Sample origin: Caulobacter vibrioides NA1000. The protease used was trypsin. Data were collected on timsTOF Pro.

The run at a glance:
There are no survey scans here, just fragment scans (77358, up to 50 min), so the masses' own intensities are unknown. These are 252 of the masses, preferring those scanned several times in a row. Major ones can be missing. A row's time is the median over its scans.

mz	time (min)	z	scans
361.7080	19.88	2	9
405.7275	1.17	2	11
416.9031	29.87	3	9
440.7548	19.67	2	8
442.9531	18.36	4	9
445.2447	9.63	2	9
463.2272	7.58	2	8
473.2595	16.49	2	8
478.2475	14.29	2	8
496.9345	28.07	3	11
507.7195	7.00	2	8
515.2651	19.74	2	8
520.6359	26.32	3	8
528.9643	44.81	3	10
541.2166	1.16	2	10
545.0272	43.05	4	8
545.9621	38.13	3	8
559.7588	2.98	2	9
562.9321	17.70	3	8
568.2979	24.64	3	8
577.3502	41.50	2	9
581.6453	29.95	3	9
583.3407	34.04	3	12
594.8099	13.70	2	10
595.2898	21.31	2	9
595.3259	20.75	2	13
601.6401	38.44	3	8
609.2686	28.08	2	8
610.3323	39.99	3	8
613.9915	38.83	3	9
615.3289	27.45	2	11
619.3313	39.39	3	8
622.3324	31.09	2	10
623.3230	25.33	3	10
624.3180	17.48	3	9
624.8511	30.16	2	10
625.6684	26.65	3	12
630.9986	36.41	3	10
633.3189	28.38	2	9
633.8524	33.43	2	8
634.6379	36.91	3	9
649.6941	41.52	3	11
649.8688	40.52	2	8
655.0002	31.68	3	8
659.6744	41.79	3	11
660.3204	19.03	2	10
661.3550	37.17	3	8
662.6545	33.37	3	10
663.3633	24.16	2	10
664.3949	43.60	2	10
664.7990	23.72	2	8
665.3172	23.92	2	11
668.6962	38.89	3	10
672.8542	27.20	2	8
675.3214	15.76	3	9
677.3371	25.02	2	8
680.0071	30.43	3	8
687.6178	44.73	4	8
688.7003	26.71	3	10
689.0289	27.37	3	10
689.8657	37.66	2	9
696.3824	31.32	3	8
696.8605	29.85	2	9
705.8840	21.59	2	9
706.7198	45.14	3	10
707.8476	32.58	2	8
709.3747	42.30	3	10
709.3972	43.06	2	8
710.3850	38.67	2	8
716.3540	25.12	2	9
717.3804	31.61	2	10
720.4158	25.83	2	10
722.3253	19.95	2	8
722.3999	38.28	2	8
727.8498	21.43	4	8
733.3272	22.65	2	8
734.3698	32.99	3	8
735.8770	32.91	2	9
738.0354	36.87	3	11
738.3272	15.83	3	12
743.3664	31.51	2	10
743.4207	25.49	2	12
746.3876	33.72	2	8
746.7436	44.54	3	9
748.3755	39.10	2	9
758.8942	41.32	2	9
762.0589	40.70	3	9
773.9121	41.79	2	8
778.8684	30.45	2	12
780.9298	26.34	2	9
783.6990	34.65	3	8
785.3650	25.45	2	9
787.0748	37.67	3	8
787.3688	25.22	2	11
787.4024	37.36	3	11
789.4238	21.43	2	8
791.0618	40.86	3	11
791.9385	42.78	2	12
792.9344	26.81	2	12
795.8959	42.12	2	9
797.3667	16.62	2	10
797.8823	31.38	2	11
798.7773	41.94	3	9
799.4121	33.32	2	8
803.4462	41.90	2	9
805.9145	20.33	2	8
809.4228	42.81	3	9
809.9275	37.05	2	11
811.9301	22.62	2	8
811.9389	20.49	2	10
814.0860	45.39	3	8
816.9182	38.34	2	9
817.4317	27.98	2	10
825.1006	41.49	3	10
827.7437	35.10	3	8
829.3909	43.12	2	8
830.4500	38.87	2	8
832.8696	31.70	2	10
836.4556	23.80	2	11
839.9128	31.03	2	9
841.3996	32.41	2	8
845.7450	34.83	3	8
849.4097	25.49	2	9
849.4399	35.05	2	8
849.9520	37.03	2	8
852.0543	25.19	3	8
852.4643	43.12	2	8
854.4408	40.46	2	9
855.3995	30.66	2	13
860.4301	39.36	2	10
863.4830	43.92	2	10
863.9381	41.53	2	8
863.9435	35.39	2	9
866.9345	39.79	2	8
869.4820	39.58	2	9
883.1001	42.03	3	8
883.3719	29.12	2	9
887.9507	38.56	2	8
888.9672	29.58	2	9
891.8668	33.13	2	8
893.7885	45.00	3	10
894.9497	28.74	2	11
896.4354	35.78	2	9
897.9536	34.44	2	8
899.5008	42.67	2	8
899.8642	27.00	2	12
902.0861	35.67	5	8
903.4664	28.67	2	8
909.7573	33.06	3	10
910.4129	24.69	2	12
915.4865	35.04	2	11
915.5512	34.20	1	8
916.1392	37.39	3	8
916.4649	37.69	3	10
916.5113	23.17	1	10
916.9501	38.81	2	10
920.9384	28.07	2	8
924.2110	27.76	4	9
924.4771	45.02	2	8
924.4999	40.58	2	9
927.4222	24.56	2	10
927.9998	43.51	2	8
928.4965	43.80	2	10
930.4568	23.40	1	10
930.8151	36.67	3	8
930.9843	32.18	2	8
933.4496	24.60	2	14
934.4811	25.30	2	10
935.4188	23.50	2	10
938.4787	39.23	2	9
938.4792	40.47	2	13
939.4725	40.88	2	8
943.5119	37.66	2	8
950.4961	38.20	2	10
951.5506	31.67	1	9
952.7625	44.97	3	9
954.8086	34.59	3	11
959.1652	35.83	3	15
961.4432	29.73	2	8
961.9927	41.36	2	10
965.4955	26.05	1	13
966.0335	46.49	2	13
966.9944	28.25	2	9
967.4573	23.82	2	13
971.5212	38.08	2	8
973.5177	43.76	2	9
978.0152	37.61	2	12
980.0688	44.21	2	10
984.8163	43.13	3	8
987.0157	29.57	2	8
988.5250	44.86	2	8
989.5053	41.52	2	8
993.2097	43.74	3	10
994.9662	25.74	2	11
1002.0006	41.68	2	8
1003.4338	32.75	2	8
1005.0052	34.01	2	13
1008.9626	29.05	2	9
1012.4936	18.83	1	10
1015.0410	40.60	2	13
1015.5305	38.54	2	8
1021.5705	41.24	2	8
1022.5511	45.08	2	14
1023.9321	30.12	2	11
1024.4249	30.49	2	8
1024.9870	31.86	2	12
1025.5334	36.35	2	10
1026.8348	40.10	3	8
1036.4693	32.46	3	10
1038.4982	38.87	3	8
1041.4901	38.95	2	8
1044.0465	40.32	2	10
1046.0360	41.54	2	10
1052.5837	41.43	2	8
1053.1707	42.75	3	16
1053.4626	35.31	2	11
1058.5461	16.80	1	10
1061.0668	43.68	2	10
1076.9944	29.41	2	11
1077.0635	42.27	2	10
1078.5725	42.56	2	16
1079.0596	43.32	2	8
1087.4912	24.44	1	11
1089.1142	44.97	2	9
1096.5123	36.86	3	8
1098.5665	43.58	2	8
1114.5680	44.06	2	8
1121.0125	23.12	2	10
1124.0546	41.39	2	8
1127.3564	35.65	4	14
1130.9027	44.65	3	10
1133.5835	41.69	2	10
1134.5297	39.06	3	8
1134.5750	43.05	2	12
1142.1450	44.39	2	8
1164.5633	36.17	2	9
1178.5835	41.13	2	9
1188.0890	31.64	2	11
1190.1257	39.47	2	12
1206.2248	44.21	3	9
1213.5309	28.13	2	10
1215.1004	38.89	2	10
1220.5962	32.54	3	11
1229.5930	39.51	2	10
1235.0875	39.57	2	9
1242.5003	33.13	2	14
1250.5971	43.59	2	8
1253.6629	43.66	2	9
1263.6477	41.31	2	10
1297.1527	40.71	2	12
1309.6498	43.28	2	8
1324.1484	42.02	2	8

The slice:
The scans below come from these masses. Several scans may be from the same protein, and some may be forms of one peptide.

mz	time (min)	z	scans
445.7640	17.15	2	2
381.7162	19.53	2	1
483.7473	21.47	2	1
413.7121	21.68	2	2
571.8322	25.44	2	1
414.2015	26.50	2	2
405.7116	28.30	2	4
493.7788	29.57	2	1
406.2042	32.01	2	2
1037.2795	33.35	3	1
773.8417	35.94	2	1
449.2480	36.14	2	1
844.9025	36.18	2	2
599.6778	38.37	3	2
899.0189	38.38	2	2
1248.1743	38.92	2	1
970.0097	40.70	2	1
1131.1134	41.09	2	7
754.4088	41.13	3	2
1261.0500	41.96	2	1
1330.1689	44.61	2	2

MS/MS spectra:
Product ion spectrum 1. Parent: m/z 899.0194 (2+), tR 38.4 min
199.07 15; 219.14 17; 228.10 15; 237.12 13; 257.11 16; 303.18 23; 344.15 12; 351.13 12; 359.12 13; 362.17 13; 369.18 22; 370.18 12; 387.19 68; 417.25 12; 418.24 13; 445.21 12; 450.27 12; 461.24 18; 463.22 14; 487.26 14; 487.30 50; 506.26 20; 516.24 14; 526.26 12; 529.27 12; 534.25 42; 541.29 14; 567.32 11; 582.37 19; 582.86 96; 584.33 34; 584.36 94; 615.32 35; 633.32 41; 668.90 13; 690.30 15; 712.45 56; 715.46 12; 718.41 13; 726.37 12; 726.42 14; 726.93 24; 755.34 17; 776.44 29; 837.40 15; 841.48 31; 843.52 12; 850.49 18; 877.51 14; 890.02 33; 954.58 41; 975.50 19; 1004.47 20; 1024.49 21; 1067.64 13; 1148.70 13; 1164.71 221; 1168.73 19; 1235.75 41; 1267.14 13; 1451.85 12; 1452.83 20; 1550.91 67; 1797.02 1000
Suggested sequence: VFVDTAPLLEKPLAQR
ID confidence: very high
Competing matches: nothing close
Identified fragments:
* 303.18 = y2
* 387.19 = internal-VDTA
* 461.24 = b4
* 463.22 = internal-FVDT
* 487.30 = y4
* 567.32 = y5-17
* 582.86 = y10^2
* 584.36 = y5
* 615.32 = b6-18
* 633.32 = b6
* 668.90 = y12^2
* 712.45 = y6
* 726.42 = y13^2
* 841.48 = y7
* 890.02 = prec-18^2
* 954.58 = y8
* 1067.64 = y9
* 1164.71 = y10
* 1235.75 = y11
* 1451.85 = y13
* 1550.91 = y14
* 1797.02 = prec

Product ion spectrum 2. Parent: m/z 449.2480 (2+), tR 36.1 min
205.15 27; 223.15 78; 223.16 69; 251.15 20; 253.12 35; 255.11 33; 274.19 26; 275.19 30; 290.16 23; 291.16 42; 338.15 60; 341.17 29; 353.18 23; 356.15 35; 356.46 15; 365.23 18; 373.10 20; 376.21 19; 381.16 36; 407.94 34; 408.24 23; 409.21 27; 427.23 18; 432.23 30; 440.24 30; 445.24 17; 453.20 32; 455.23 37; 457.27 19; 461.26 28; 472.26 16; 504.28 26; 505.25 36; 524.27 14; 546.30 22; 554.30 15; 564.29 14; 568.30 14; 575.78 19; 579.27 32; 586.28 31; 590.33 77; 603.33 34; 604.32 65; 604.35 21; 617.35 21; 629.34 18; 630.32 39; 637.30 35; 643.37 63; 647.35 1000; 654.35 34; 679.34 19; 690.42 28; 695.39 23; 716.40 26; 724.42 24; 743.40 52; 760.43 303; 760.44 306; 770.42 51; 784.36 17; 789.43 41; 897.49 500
Suggested sequence: unassigned

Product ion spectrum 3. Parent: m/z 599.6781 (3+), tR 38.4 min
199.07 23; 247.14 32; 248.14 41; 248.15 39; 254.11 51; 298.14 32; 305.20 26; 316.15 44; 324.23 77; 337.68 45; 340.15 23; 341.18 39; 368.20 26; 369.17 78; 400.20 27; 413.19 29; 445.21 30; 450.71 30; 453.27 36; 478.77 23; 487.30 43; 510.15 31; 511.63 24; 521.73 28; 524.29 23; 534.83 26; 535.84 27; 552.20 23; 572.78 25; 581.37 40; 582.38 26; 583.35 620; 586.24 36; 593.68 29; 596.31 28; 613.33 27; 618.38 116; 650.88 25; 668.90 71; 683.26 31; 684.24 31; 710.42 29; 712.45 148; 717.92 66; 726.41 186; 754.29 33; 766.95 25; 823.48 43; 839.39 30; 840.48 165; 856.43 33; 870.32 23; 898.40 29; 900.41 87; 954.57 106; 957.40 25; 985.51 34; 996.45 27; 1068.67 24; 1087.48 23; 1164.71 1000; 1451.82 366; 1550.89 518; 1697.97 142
The same neutral mass as scan 1, in a different charge state and at about the same time. The peaks in common include that scan's y4, y6, y8, y10, y12^2, y13, y13^2 and y14.
Suggested sequence: VFVDTAPLLEKPLAQR
ID confidence: very high
Competing matches: nothing close
Identified fragments:
* 247.14 = b2
* 298.14 = internal-VDT-18
* 316.15 = internal-VDT
* 324.23 = internal-PLL
* 453.27 = internal-PLLE
* 487.30 = y4
* 581.37 = internal-PLLEK
* 593.68 = prec-18^3
* 618.38 = y11^2
* 668.90 = y12^2
* 712.45 = y6
* 726.41 = y13^2
* 766.95 = y14-18^2
* 823.48 = y7-18
* 840.48 = y15-18^2
* 954.57 = y8
* 1164.71 = y10
* 1451.82 = y13
* 1550.89 = y14
* 1697.97 = y15

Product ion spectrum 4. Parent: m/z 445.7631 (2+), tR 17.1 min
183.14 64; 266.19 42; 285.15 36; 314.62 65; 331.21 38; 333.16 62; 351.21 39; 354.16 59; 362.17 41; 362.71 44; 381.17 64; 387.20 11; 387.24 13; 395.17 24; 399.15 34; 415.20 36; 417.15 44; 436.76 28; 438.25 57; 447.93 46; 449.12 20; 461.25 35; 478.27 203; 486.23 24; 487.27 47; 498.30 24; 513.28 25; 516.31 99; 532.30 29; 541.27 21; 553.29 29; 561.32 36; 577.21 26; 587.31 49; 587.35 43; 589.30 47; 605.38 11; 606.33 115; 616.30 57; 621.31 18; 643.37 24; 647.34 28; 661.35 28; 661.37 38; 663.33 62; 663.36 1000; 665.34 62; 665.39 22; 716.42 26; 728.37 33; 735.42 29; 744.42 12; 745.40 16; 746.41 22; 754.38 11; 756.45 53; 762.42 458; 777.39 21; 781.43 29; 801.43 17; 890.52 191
Suggested sequence: KVGQFVGR
ID confidence: very high
Competing matches: nothing close
Identified fragments:
* 331.21 = y3
* 333.16 = internal-GQF
* 436.76 = prec-18^2
* 461.25 = y4-17
* 478.27 = y4
* 589.30 = y5-17
* 606.33 = y5
* 663.36 = y6
* 745.40 = y7-17
* 762.42 = y7
* 890.52 = prec

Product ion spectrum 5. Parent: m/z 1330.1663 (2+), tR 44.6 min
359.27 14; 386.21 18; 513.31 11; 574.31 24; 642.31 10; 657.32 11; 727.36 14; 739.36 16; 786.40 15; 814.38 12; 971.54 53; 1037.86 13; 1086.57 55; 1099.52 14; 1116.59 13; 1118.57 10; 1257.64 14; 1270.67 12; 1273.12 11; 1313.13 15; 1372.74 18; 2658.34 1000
Suggested sequence: no reliable match

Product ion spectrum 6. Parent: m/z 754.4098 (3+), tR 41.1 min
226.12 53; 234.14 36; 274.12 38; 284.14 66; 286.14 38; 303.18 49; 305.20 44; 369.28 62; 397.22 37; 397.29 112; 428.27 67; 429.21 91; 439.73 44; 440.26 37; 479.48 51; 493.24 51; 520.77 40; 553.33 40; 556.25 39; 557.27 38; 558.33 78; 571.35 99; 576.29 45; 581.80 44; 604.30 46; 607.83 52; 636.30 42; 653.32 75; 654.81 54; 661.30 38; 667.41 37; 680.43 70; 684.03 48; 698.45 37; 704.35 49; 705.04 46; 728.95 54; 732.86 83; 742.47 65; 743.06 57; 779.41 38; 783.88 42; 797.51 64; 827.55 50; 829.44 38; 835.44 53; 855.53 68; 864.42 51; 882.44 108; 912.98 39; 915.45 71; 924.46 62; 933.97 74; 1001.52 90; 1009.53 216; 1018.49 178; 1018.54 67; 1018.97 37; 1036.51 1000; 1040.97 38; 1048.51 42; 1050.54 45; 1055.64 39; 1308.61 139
Suggested sequence: IIGITSIVGVTGNPGQTNYAASK
ID confidence: high
Competing matches: nothing close
Identified fragments:
* 234.14 = y2
* 604.30 = y12^2
* 636.30 = y6-17
* 653.32 = y6
* 654.81 = y13^2
* 661.30 = internal-PGQTNY
* 680.43 = b7-18
* 698.45 = b7
* 704.35 = y14^2
* 732.86 = y15^2
* 797.51 = b8
* 864.42 = y8-18
* 882.44 = y8
* 924.46 = y19-17^2
* 1009.53 = y21-17^2
* 1018.49 = y10-18
* 1036.51 = y10
* 1308.61 = y13

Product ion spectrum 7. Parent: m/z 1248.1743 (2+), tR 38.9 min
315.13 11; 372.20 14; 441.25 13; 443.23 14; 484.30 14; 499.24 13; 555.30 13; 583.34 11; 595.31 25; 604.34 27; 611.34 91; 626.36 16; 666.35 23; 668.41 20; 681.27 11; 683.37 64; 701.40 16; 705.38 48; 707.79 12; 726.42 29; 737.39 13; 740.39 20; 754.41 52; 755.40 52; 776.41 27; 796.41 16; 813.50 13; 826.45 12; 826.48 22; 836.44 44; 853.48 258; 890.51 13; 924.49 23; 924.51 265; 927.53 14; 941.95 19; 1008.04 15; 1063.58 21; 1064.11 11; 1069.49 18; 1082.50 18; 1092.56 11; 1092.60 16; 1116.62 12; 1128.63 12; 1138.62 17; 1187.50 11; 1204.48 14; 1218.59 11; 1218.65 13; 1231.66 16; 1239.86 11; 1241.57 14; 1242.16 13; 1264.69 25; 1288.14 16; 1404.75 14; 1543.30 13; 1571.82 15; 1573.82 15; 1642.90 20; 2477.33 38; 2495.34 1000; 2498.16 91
Suggested sequence: LEQLQAAVAPAATN[Deamidated]GAVLATGETLGK
ID confidence: high
Competing matches: nothing close
Identified fragments:
* 595.31 = b5-17
* 604.34 = y6
* 666.35 = b6-17
* 683.37 = b6
* 705.38 = y7
* 726.42 = a7
* 737.39 = b7-17
* 754.41 = b7
* 776.41 = y8
* 836.44 = b8-17
* 853.48 = b8
* 924.51 = b9
* 1092.60 = b11
* 1116.62 = y12
* 1231.66 = y13
* 1264.69 = b13
* 1571.82 = y17
* 1642.90 = y18
* 2495.34 = prec

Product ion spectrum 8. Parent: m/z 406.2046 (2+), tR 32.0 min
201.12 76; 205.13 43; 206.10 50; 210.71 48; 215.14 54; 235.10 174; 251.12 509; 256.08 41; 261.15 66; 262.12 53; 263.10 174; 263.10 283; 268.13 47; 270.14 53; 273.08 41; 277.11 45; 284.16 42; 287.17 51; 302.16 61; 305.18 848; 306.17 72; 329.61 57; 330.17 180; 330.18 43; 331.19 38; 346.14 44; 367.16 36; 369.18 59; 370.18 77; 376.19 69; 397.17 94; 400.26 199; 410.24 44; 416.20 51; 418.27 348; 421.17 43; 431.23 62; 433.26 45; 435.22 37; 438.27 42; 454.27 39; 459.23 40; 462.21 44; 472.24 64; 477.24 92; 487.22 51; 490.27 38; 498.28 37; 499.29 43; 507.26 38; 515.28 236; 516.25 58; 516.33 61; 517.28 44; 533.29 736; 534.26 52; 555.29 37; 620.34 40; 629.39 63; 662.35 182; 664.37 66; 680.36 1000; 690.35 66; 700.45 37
Suggested sequence: MFDLTGK
ID confidence: very high
Competing matches: nothing close
Identified fragments:
* 201.12 = y4-17^2
* 251.12 = a2
* 263.10 = internal-FD
* 287.17 = y3-18
* 305.18 = y3
* 330.17 = internal-DLT
* 376.19 = internal-FDL
* 400.26 = y4-18
* 418.27 = y4
* 477.24 = internal-FDLT
* 515.28 = y5-18
* 533.29 = y5
* 662.35 = y6-18
* 680.36 = y6

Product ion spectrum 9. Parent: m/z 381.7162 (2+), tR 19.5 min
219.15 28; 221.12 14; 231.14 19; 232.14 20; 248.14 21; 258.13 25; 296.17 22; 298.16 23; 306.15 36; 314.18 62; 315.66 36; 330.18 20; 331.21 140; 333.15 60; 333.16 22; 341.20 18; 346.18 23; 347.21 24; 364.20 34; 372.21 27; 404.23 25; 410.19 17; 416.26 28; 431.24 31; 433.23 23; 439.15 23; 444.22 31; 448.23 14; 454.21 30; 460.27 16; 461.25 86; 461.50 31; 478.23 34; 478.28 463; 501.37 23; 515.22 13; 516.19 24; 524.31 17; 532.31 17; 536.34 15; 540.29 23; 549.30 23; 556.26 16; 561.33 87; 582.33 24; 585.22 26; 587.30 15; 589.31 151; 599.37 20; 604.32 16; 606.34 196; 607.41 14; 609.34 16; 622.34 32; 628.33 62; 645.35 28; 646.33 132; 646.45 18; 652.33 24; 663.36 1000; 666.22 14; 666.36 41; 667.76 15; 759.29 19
Compared with scan 4, this peptide measures about 128.09 Da lighter. The peaks in common include scan 4's y3, y4, y5 and y6.
Suggested sequence: VGQFVGR
ID confidence: very high
Competing matches: nothing close
Identified fragments:
* 232.14 = y2
* 314.18 = y3-17
* 331.21 = y3
* 333.16 = internal-GQF
* 460.27 = y4-18
* 461.25 = y4-17
* 478.28 = y4
* 589.31 = y5-17
* 606.34 = y5
* 646.33 = y6-17
* 663.36 = y6

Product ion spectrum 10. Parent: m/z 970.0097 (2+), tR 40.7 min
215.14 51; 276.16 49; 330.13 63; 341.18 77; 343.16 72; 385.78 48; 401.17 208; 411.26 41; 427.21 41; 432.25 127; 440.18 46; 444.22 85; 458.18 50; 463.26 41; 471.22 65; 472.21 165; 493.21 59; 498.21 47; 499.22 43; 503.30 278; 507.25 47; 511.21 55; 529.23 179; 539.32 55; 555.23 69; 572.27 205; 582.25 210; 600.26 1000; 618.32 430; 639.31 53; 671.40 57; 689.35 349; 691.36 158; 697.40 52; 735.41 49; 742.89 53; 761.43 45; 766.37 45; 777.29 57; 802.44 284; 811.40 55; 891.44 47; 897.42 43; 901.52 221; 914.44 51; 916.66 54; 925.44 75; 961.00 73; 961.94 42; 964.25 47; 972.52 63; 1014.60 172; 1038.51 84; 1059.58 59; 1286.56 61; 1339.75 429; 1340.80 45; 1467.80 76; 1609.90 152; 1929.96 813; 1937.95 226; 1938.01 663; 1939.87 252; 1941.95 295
Suggested sequence: AEEAAGAPLDIVIAN[Deamidated]AGVTR
ID confidence: very high
Competing matches: nothing close
Identified fragments:
* 276.16 = y2
* 330.13 = b3
* 401.17 = b4
* 432.25 = y4
* 472.21 = b5
* 503.30 = y5
* 511.21 = b6-18
* 529.23 = b6
* 572.27 = a7
* 582.25 = b7-18
* 600.26 = b7
* 618.32 = y6
* 689.35 = y7
* 761.43 = y16-17^2
* 802.44 = y8
* 901.52 = y9
* 925.44 = b10
* 961.00 = prec-18^2
* 1014.60 = y10
* 1038.51 = b11
* 1339.75 = y13
* 1467.80 = y15
* 1609.90 = y17

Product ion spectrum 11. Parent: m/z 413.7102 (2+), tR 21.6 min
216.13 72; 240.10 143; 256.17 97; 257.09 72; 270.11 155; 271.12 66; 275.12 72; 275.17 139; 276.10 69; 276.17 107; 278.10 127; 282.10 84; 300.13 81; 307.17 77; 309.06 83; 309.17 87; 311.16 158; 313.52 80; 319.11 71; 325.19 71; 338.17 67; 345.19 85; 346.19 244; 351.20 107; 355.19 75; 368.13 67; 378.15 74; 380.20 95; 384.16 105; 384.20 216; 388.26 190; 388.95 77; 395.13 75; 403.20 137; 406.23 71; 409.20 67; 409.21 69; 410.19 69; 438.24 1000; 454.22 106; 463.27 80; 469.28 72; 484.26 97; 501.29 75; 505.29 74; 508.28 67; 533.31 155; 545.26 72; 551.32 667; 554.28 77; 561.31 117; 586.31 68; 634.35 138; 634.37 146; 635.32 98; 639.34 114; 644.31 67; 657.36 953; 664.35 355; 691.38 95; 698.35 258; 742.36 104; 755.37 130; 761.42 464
Suggested sequence: AGM[Oxidation]IGFSK
ID confidence: very high
Competing matches: nothing close
Identified fragments:
* 216.13 = y2-18
* 276.10 = b3
* 325.19 = b4-64
* 438.24 = y4
* 533.31 = y5-18
* 551.32 = y5
* 634.35 = y6-64
* 691.38 = y7-64
* 698.35 = y6
* 755.37 = y7

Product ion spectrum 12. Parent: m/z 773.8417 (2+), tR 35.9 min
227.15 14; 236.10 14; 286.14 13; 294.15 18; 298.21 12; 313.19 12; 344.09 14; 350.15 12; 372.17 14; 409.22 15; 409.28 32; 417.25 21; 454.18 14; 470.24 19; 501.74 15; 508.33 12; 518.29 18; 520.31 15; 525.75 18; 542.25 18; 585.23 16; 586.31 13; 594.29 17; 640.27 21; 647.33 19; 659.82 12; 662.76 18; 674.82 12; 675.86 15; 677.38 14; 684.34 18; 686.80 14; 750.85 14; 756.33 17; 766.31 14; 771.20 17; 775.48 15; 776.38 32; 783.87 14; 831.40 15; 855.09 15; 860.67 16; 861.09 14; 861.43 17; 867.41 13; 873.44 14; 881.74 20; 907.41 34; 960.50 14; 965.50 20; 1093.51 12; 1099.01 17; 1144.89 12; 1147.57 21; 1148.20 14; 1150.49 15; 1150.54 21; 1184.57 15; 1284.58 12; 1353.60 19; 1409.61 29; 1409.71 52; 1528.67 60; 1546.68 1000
Suggested sequence: HGAMGWMEETLER
ID confidence: high
Competing matches: nothing close
Identified fragments:
* 417.25 = y3
* 454.18 = b5
* 518.29 = y4
* 640.27 = b6
* 647.33 = y5
* 776.38 = y6
* 907.41 = y7
* 1093.51 = y8
* 1409.61 = y12
* 1546.68 = prec

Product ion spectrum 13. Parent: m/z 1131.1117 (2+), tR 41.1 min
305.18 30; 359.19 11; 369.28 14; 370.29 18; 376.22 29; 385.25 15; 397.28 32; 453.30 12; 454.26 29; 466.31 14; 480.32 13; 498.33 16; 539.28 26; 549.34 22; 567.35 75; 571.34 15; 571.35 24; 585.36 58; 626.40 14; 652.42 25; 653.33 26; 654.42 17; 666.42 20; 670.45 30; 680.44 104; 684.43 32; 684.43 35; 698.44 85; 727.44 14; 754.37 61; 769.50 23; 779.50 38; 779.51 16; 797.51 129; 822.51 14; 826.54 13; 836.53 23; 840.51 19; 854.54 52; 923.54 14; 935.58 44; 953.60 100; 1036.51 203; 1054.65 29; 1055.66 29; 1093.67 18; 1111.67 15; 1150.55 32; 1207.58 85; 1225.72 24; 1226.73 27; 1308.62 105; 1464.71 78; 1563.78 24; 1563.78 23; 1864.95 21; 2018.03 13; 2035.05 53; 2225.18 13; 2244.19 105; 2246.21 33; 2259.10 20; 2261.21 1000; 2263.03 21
Same neutral mass as scan 6, in a different charge state and at about the same time. Shared peaks include scan 6's b7, b8, y6, y10 and y13.
Suggested sequence: IIGITSIVGVTGNPGQTNYAASK
ID confidence: very high
Competing matches: nothing close
Identified fragments:
* 305.18 = y3
* 359.19 = y4-17
* 376.22 = y4
* 385.25 = internal-IGIT
* 397.28 = b4
* 480.32 = b5-18
* 498.33 = b5
* 539.28 = y5
* 567.35 = b6-18
* 585.36 = b6
* 653.33 = y6
* 670.45 = a7
* 680.44 = b7-18
* 698.44 = b7
* 754.37 = y7
* 779.50 = b8-18
* 797.51 = b8
* 826.54 = a9
* 836.53 = b9-18
* 854.54 = b9
* 935.58 = b10-18
* 953.60 = b10
* 1036.51 = y10
* 1054.65 = b11
* 1055.66 = b11 iso1
* 1093.67 = b12-18
* 1111.67 = b12
* 1150.55 = y11
* 1207.58 = y12
* 1225.72 = b13
* 1226.73 = b13 iso1
* 1308.62 = y13
* 1464.71 = y15
* 1563.78 = y16
* 1864.95 = y19
* 2018.03 = y21-17
* 2035.05 = y21
* 2261.21 = prec

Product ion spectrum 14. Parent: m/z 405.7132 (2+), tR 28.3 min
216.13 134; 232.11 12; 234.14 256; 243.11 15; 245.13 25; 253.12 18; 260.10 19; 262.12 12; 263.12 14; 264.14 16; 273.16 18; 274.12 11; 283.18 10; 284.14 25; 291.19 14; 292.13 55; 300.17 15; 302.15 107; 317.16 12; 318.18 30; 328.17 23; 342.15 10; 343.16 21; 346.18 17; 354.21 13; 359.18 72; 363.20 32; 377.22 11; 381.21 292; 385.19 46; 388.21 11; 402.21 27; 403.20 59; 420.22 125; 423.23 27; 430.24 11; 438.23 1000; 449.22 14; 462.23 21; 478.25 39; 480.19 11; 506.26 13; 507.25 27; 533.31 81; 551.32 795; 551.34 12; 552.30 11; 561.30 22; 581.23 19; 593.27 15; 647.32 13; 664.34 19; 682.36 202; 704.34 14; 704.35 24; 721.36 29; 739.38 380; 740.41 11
Relative to scan 11, this peptide measures about 15.99 Da lighter. Recurring here: that scan's y4 and y5. Shifted by that mass: that scan's b3 to 260.10, y6 to 682.36, y7 to 739.38.
Suggested sequence: AGMIGFSK
ID confidence: very high
Competing matches: nothing close
Identified fragments:
* 216.13 = y2-18
* 232.11 = a3
* 234.14 = y2
* 245.13 = internal-MI
* 260.10 = b3
* 292.13 = internal-GFS
* 302.15 = internal-GMI
* 318.18 = internal-IGF
* 359.18 = internal-GMIG
* 363.20 = y3-18
* 381.21 = y3
* 420.22 = y4-18
* 438.23 = y4
* 449.22 = internal-MIGF
* 533.31 = y5-18
* 551.32 = y5
* 664.34 = y6-18
* 682.36 = y6
* 721.36 = y7-18
* 739.38 = y7

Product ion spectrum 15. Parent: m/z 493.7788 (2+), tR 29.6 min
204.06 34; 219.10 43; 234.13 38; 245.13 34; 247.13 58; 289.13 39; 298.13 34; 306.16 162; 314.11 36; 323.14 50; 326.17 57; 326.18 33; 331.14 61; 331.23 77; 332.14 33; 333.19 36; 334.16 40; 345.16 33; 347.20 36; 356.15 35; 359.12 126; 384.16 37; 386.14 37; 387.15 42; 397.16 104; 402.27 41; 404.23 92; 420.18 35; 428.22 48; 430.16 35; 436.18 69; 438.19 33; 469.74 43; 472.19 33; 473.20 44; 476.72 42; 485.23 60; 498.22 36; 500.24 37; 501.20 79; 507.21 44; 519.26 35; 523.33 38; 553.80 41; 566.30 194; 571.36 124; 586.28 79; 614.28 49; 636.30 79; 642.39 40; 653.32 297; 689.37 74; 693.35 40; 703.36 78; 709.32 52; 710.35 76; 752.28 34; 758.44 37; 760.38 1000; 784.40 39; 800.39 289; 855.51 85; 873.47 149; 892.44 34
Suggested sequence: LLGDDAAALK
ID confidence: very high
Competing matches: nothing close
Identified fragments:
* 331.23 = y3
* 359.12 = internal-GDDA
* 402.27 = y4
* 703.36 = y7
* 760.38 = y8
* 873.47 = y9

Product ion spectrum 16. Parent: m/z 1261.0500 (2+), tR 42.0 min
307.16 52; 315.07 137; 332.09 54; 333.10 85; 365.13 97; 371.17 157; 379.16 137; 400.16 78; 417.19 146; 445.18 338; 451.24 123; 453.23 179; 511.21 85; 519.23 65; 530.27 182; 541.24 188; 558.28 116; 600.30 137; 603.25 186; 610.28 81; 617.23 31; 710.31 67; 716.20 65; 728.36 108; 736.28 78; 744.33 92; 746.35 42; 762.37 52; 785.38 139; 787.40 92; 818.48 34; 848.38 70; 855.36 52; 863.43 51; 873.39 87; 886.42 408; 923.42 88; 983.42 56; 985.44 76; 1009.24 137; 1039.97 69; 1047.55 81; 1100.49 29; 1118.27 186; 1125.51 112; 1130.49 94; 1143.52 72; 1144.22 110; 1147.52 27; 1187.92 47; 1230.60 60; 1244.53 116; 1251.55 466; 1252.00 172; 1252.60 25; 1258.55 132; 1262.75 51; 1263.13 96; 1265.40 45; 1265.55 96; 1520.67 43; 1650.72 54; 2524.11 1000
Suggested sequence: not identified
Seems to contain ions of: GC[Carbamidomethyl]NILDAQQFDDQETGQFFMR [z=2] - b4 445.18, y3 453.23, y4 600.30, b7 744.33, y6 785.38, y7 886.42, b10 1147.52, y10 1258.55

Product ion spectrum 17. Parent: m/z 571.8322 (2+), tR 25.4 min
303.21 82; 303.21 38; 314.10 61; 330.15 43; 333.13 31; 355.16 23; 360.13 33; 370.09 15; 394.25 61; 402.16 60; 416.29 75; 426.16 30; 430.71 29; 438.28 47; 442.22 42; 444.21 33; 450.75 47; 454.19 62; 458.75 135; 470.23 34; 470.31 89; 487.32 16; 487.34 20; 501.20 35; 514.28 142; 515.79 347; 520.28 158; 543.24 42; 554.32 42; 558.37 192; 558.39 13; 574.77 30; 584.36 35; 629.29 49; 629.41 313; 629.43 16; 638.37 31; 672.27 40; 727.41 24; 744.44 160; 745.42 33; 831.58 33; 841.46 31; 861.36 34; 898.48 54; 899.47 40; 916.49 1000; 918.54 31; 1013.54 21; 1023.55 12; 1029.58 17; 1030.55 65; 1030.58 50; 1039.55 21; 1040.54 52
Compared with scan 15, this peptide measures about 156.11 Da heavier. Moved by the same mass: that scan's y3 to 487.34 (y4 here), y4 to 558.37 (y5 here), y8 to 916.49 (y9 here), y9 to 1029.58 (y10 here).
Suggested sequence: LLGDDAAALKR
ID confidence: very high
Competing matches: nothing close
Identified fragments:
* 303.21 = y2
* 416.29 = y3
* 458.75 = y9^2
* 470.31 = y4-17
* 487.34 = y4
* 558.37 = y5
* 629.41 = y6
* 727.41 = y7-17
* 744.44 = y7
* 841.46 = y8-18
* 898.48 = y9-18
* 899.47 = y9-17
* 916.49 = y9
* 1029.58 = y10

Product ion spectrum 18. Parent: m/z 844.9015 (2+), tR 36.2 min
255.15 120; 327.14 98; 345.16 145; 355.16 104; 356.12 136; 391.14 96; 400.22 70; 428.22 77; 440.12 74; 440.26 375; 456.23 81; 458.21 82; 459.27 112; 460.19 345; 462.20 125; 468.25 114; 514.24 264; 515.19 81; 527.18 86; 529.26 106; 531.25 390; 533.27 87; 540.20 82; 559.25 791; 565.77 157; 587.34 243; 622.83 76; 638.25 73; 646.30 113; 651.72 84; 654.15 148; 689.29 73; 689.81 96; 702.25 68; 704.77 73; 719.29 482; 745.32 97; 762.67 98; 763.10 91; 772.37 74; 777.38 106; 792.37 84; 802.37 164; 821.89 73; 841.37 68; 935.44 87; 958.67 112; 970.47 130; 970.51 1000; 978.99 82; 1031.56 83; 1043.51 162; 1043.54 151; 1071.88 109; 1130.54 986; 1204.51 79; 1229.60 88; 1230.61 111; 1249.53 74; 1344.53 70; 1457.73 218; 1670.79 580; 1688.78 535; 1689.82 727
Suggested sequence: AC[Carbamidomethyl]LDVC[Carbamidomethyl]PTNAFPAPR
ID confidence: very high
Competing matches: nothing close
Identified fragments:
* 345.16 = b3
* 428.22 = y8-18^2
* 440.26 = y4
* 458.21 = internal-VC[Carbamidomethyl]PT
* 460.19 = b4
* 531.25 = internal-PTNAF
* 559.25 = b5
* 565.77 = y10^2
* 587.34 = y5
* 719.29 = b6
* 970.51 = y9
* 1130.54 = y10
* 1229.60 = y11
* 1230.61 = y11 iso1
* 1249.53 = b11
* 1457.73 = y13

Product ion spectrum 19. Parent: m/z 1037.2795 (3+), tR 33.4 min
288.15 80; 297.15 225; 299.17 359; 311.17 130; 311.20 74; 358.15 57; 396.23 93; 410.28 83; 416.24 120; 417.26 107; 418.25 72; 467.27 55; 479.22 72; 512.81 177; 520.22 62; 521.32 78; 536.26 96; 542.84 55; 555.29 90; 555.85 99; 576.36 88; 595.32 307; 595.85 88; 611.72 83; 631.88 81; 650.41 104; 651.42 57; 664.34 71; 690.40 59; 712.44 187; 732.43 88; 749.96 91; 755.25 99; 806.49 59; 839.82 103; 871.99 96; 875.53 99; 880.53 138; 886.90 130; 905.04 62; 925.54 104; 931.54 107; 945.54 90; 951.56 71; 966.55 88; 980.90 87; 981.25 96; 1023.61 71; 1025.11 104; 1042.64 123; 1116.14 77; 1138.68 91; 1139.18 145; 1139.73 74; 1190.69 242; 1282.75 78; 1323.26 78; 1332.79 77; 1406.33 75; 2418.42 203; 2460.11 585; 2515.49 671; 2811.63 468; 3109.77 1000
Suggested sequence: AVQPAQPAAPLAKPPVVAAAAPAAAPAPAKPATK
ID confidence: high
Competing matches: nothing close
Identified fragments:
* 299.17 = b3
* 311.17 = internal-AAAP
* 396.23 = b4
* 416.24 = y4
* 467.27 = b5
* 595.32 = b6
* 595.85 = y13^2
* 712.44 = y7
* 880.53 = y9
* 925.54 = y21-17^2
* 951.56 = y10
* 1025.11 = y23-17^2
* 1138.68 = y25^2
* 1139.18 = y25^2 iso1
* 1190.69 = y13
* 1332.79 = y15
* 1406.33 = y31^2
* 2418.42 = y27
* 2515.49 = y28
* 2811.63 = y31

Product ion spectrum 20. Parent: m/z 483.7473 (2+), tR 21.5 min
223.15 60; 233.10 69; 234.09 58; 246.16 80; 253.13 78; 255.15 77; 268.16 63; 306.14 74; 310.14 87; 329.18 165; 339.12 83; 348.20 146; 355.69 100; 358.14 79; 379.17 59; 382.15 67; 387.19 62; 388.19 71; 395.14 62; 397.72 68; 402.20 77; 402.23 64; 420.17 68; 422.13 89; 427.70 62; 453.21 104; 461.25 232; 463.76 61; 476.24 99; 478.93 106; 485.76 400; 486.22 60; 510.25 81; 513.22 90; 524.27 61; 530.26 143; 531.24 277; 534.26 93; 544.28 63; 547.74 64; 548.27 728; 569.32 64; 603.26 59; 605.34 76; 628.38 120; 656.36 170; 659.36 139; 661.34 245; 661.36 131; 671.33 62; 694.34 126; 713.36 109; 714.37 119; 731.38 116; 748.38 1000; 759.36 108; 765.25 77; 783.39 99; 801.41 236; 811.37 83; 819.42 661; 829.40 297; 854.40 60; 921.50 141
Suggested sequence: FASLSNEAK
ID confidence: very high
Competing matches: nothing close
Identified fragments:
* 306.14 = b3
* 329.18 = y3-18
* 402.20 = internal-SLSN
* 530.26 = y5-18
* 531.24 = y5-17
* 548.27 = y5
* 748.38 = y7
* 801.41 = y8-18
* 819.42 = y8

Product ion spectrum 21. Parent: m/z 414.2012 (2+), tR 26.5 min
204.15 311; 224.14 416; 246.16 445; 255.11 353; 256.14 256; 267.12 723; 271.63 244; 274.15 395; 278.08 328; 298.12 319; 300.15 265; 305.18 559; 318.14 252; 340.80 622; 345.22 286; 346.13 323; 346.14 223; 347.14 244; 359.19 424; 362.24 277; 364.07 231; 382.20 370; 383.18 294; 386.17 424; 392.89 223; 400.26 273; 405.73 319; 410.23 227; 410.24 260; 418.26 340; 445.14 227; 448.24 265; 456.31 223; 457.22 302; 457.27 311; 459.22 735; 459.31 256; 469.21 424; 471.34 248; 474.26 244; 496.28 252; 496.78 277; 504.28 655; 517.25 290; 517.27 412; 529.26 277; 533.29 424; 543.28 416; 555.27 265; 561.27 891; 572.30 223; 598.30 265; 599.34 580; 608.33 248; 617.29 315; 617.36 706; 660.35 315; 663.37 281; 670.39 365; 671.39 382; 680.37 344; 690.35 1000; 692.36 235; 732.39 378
Against scan 8, the neutral mass is about 15.99 Da heavier. Shared peaks include scan 8's y3, y4, y5 and y6.
Suggested sequence: M[Oxidation]FDLTGK
ID confidence: high
Competing matches: nothing close
Identified fragments:
* 267.12 = a2
* 305.18 = y3
* 382.20 = prec-64^2
* 400.26 = y4-18
* 418.26 = y4
* 459.22 = b4-64
* 533.29 = y5
* 680.37 = y6

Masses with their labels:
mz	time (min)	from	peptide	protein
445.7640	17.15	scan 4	KVGQFVGR	tatB
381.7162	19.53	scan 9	VGQFVGR	tatB
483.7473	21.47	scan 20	FASLSNEAK	queG
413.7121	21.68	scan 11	AGM[Oxidation]IGFSK	3-oxoacyl-[acyl-carrier-protein] reductase (A0A0H3C8Q3)
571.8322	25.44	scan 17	LLGDDAAALKR	queG
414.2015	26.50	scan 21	M[Oxidation]FDLTGK	3-oxoacyl-[acyl-carrier-protein] reductase (A0A0H3C8Q3)
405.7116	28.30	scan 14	AGMIGFSK	3-oxoacyl-[acyl-carrier-protein] reductase (A0A0H3C8Q3)
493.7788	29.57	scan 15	LLGDDAAALK	queG
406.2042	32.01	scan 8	MFDLTGK	3-oxoacyl-[acyl-carrier-protein] reductase (A0A0H3C8Q3)
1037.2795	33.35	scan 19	AVQPAQPAAPLAKPPVVAAAAPAAAPAPAKPATK	stpX
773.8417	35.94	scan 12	HGAMGWMEETLER	queG
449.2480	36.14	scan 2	no label	-
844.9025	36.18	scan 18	AC[Carbamidomethyl]LDVC[Carbamidomethyl]PTNAFPAPR	queG
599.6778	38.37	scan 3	VFVDTAPLLEKPLAQR	queG
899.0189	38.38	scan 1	VFVDTAPLLEKPLAQR	queG
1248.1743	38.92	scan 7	LEQLQAAVAPAATN[Deamidated]GAVLATGETLGK	stpX
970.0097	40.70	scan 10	AEEAAGAPLDIVIAN[Deamidated]AGVTR	3-oxoacyl-[acyl-carrier-protein] reductase (A0A0H3C8Q3)
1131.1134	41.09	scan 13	IIGITSIVGVTGNPGQTNYAASK	3-oxoacyl-[acyl-carrier-protein] reductase (A0A0H3C8Q3)
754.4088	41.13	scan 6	IIGITSIVGVTGNPGQTNYAASK	3-oxoacyl-[acyl-carrier-protein] reductase (A0A0H3C8Q3)
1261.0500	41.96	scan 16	no label	-
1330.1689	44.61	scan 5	no label	-

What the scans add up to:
- Scans 1, 3, 12, 15, 17, 18 and 20: 6 peptides of Epoxyqueuosine reductase (queG, A0A0H3CD15). These scans cover residues 57-69, 142-157, 204-218, 264-272 and 354-364 of its 376 residues.
- Scans 4 and 9: 2 peptides of Sec-independent protein translocase protein TatB (tatB, B8GX56). These scans cover residues 32-39 of its 200 residues.
- Scans 6, 8, 10, 11, 13, 14 and 21: 4 peptides of 3-oxoacyl-[acyl-carrier-protein] reductase (CCNA_01747, A0A0H3C8Q3). These scans cover residues 1-7, 74-93 and 135-165 of its 246 residues.
- Scans 7 and 19: 2 peptides of Stalk-specific protein X (stpX, A0A0H3C927). These scans cover residues 167-226 of its 642 residues.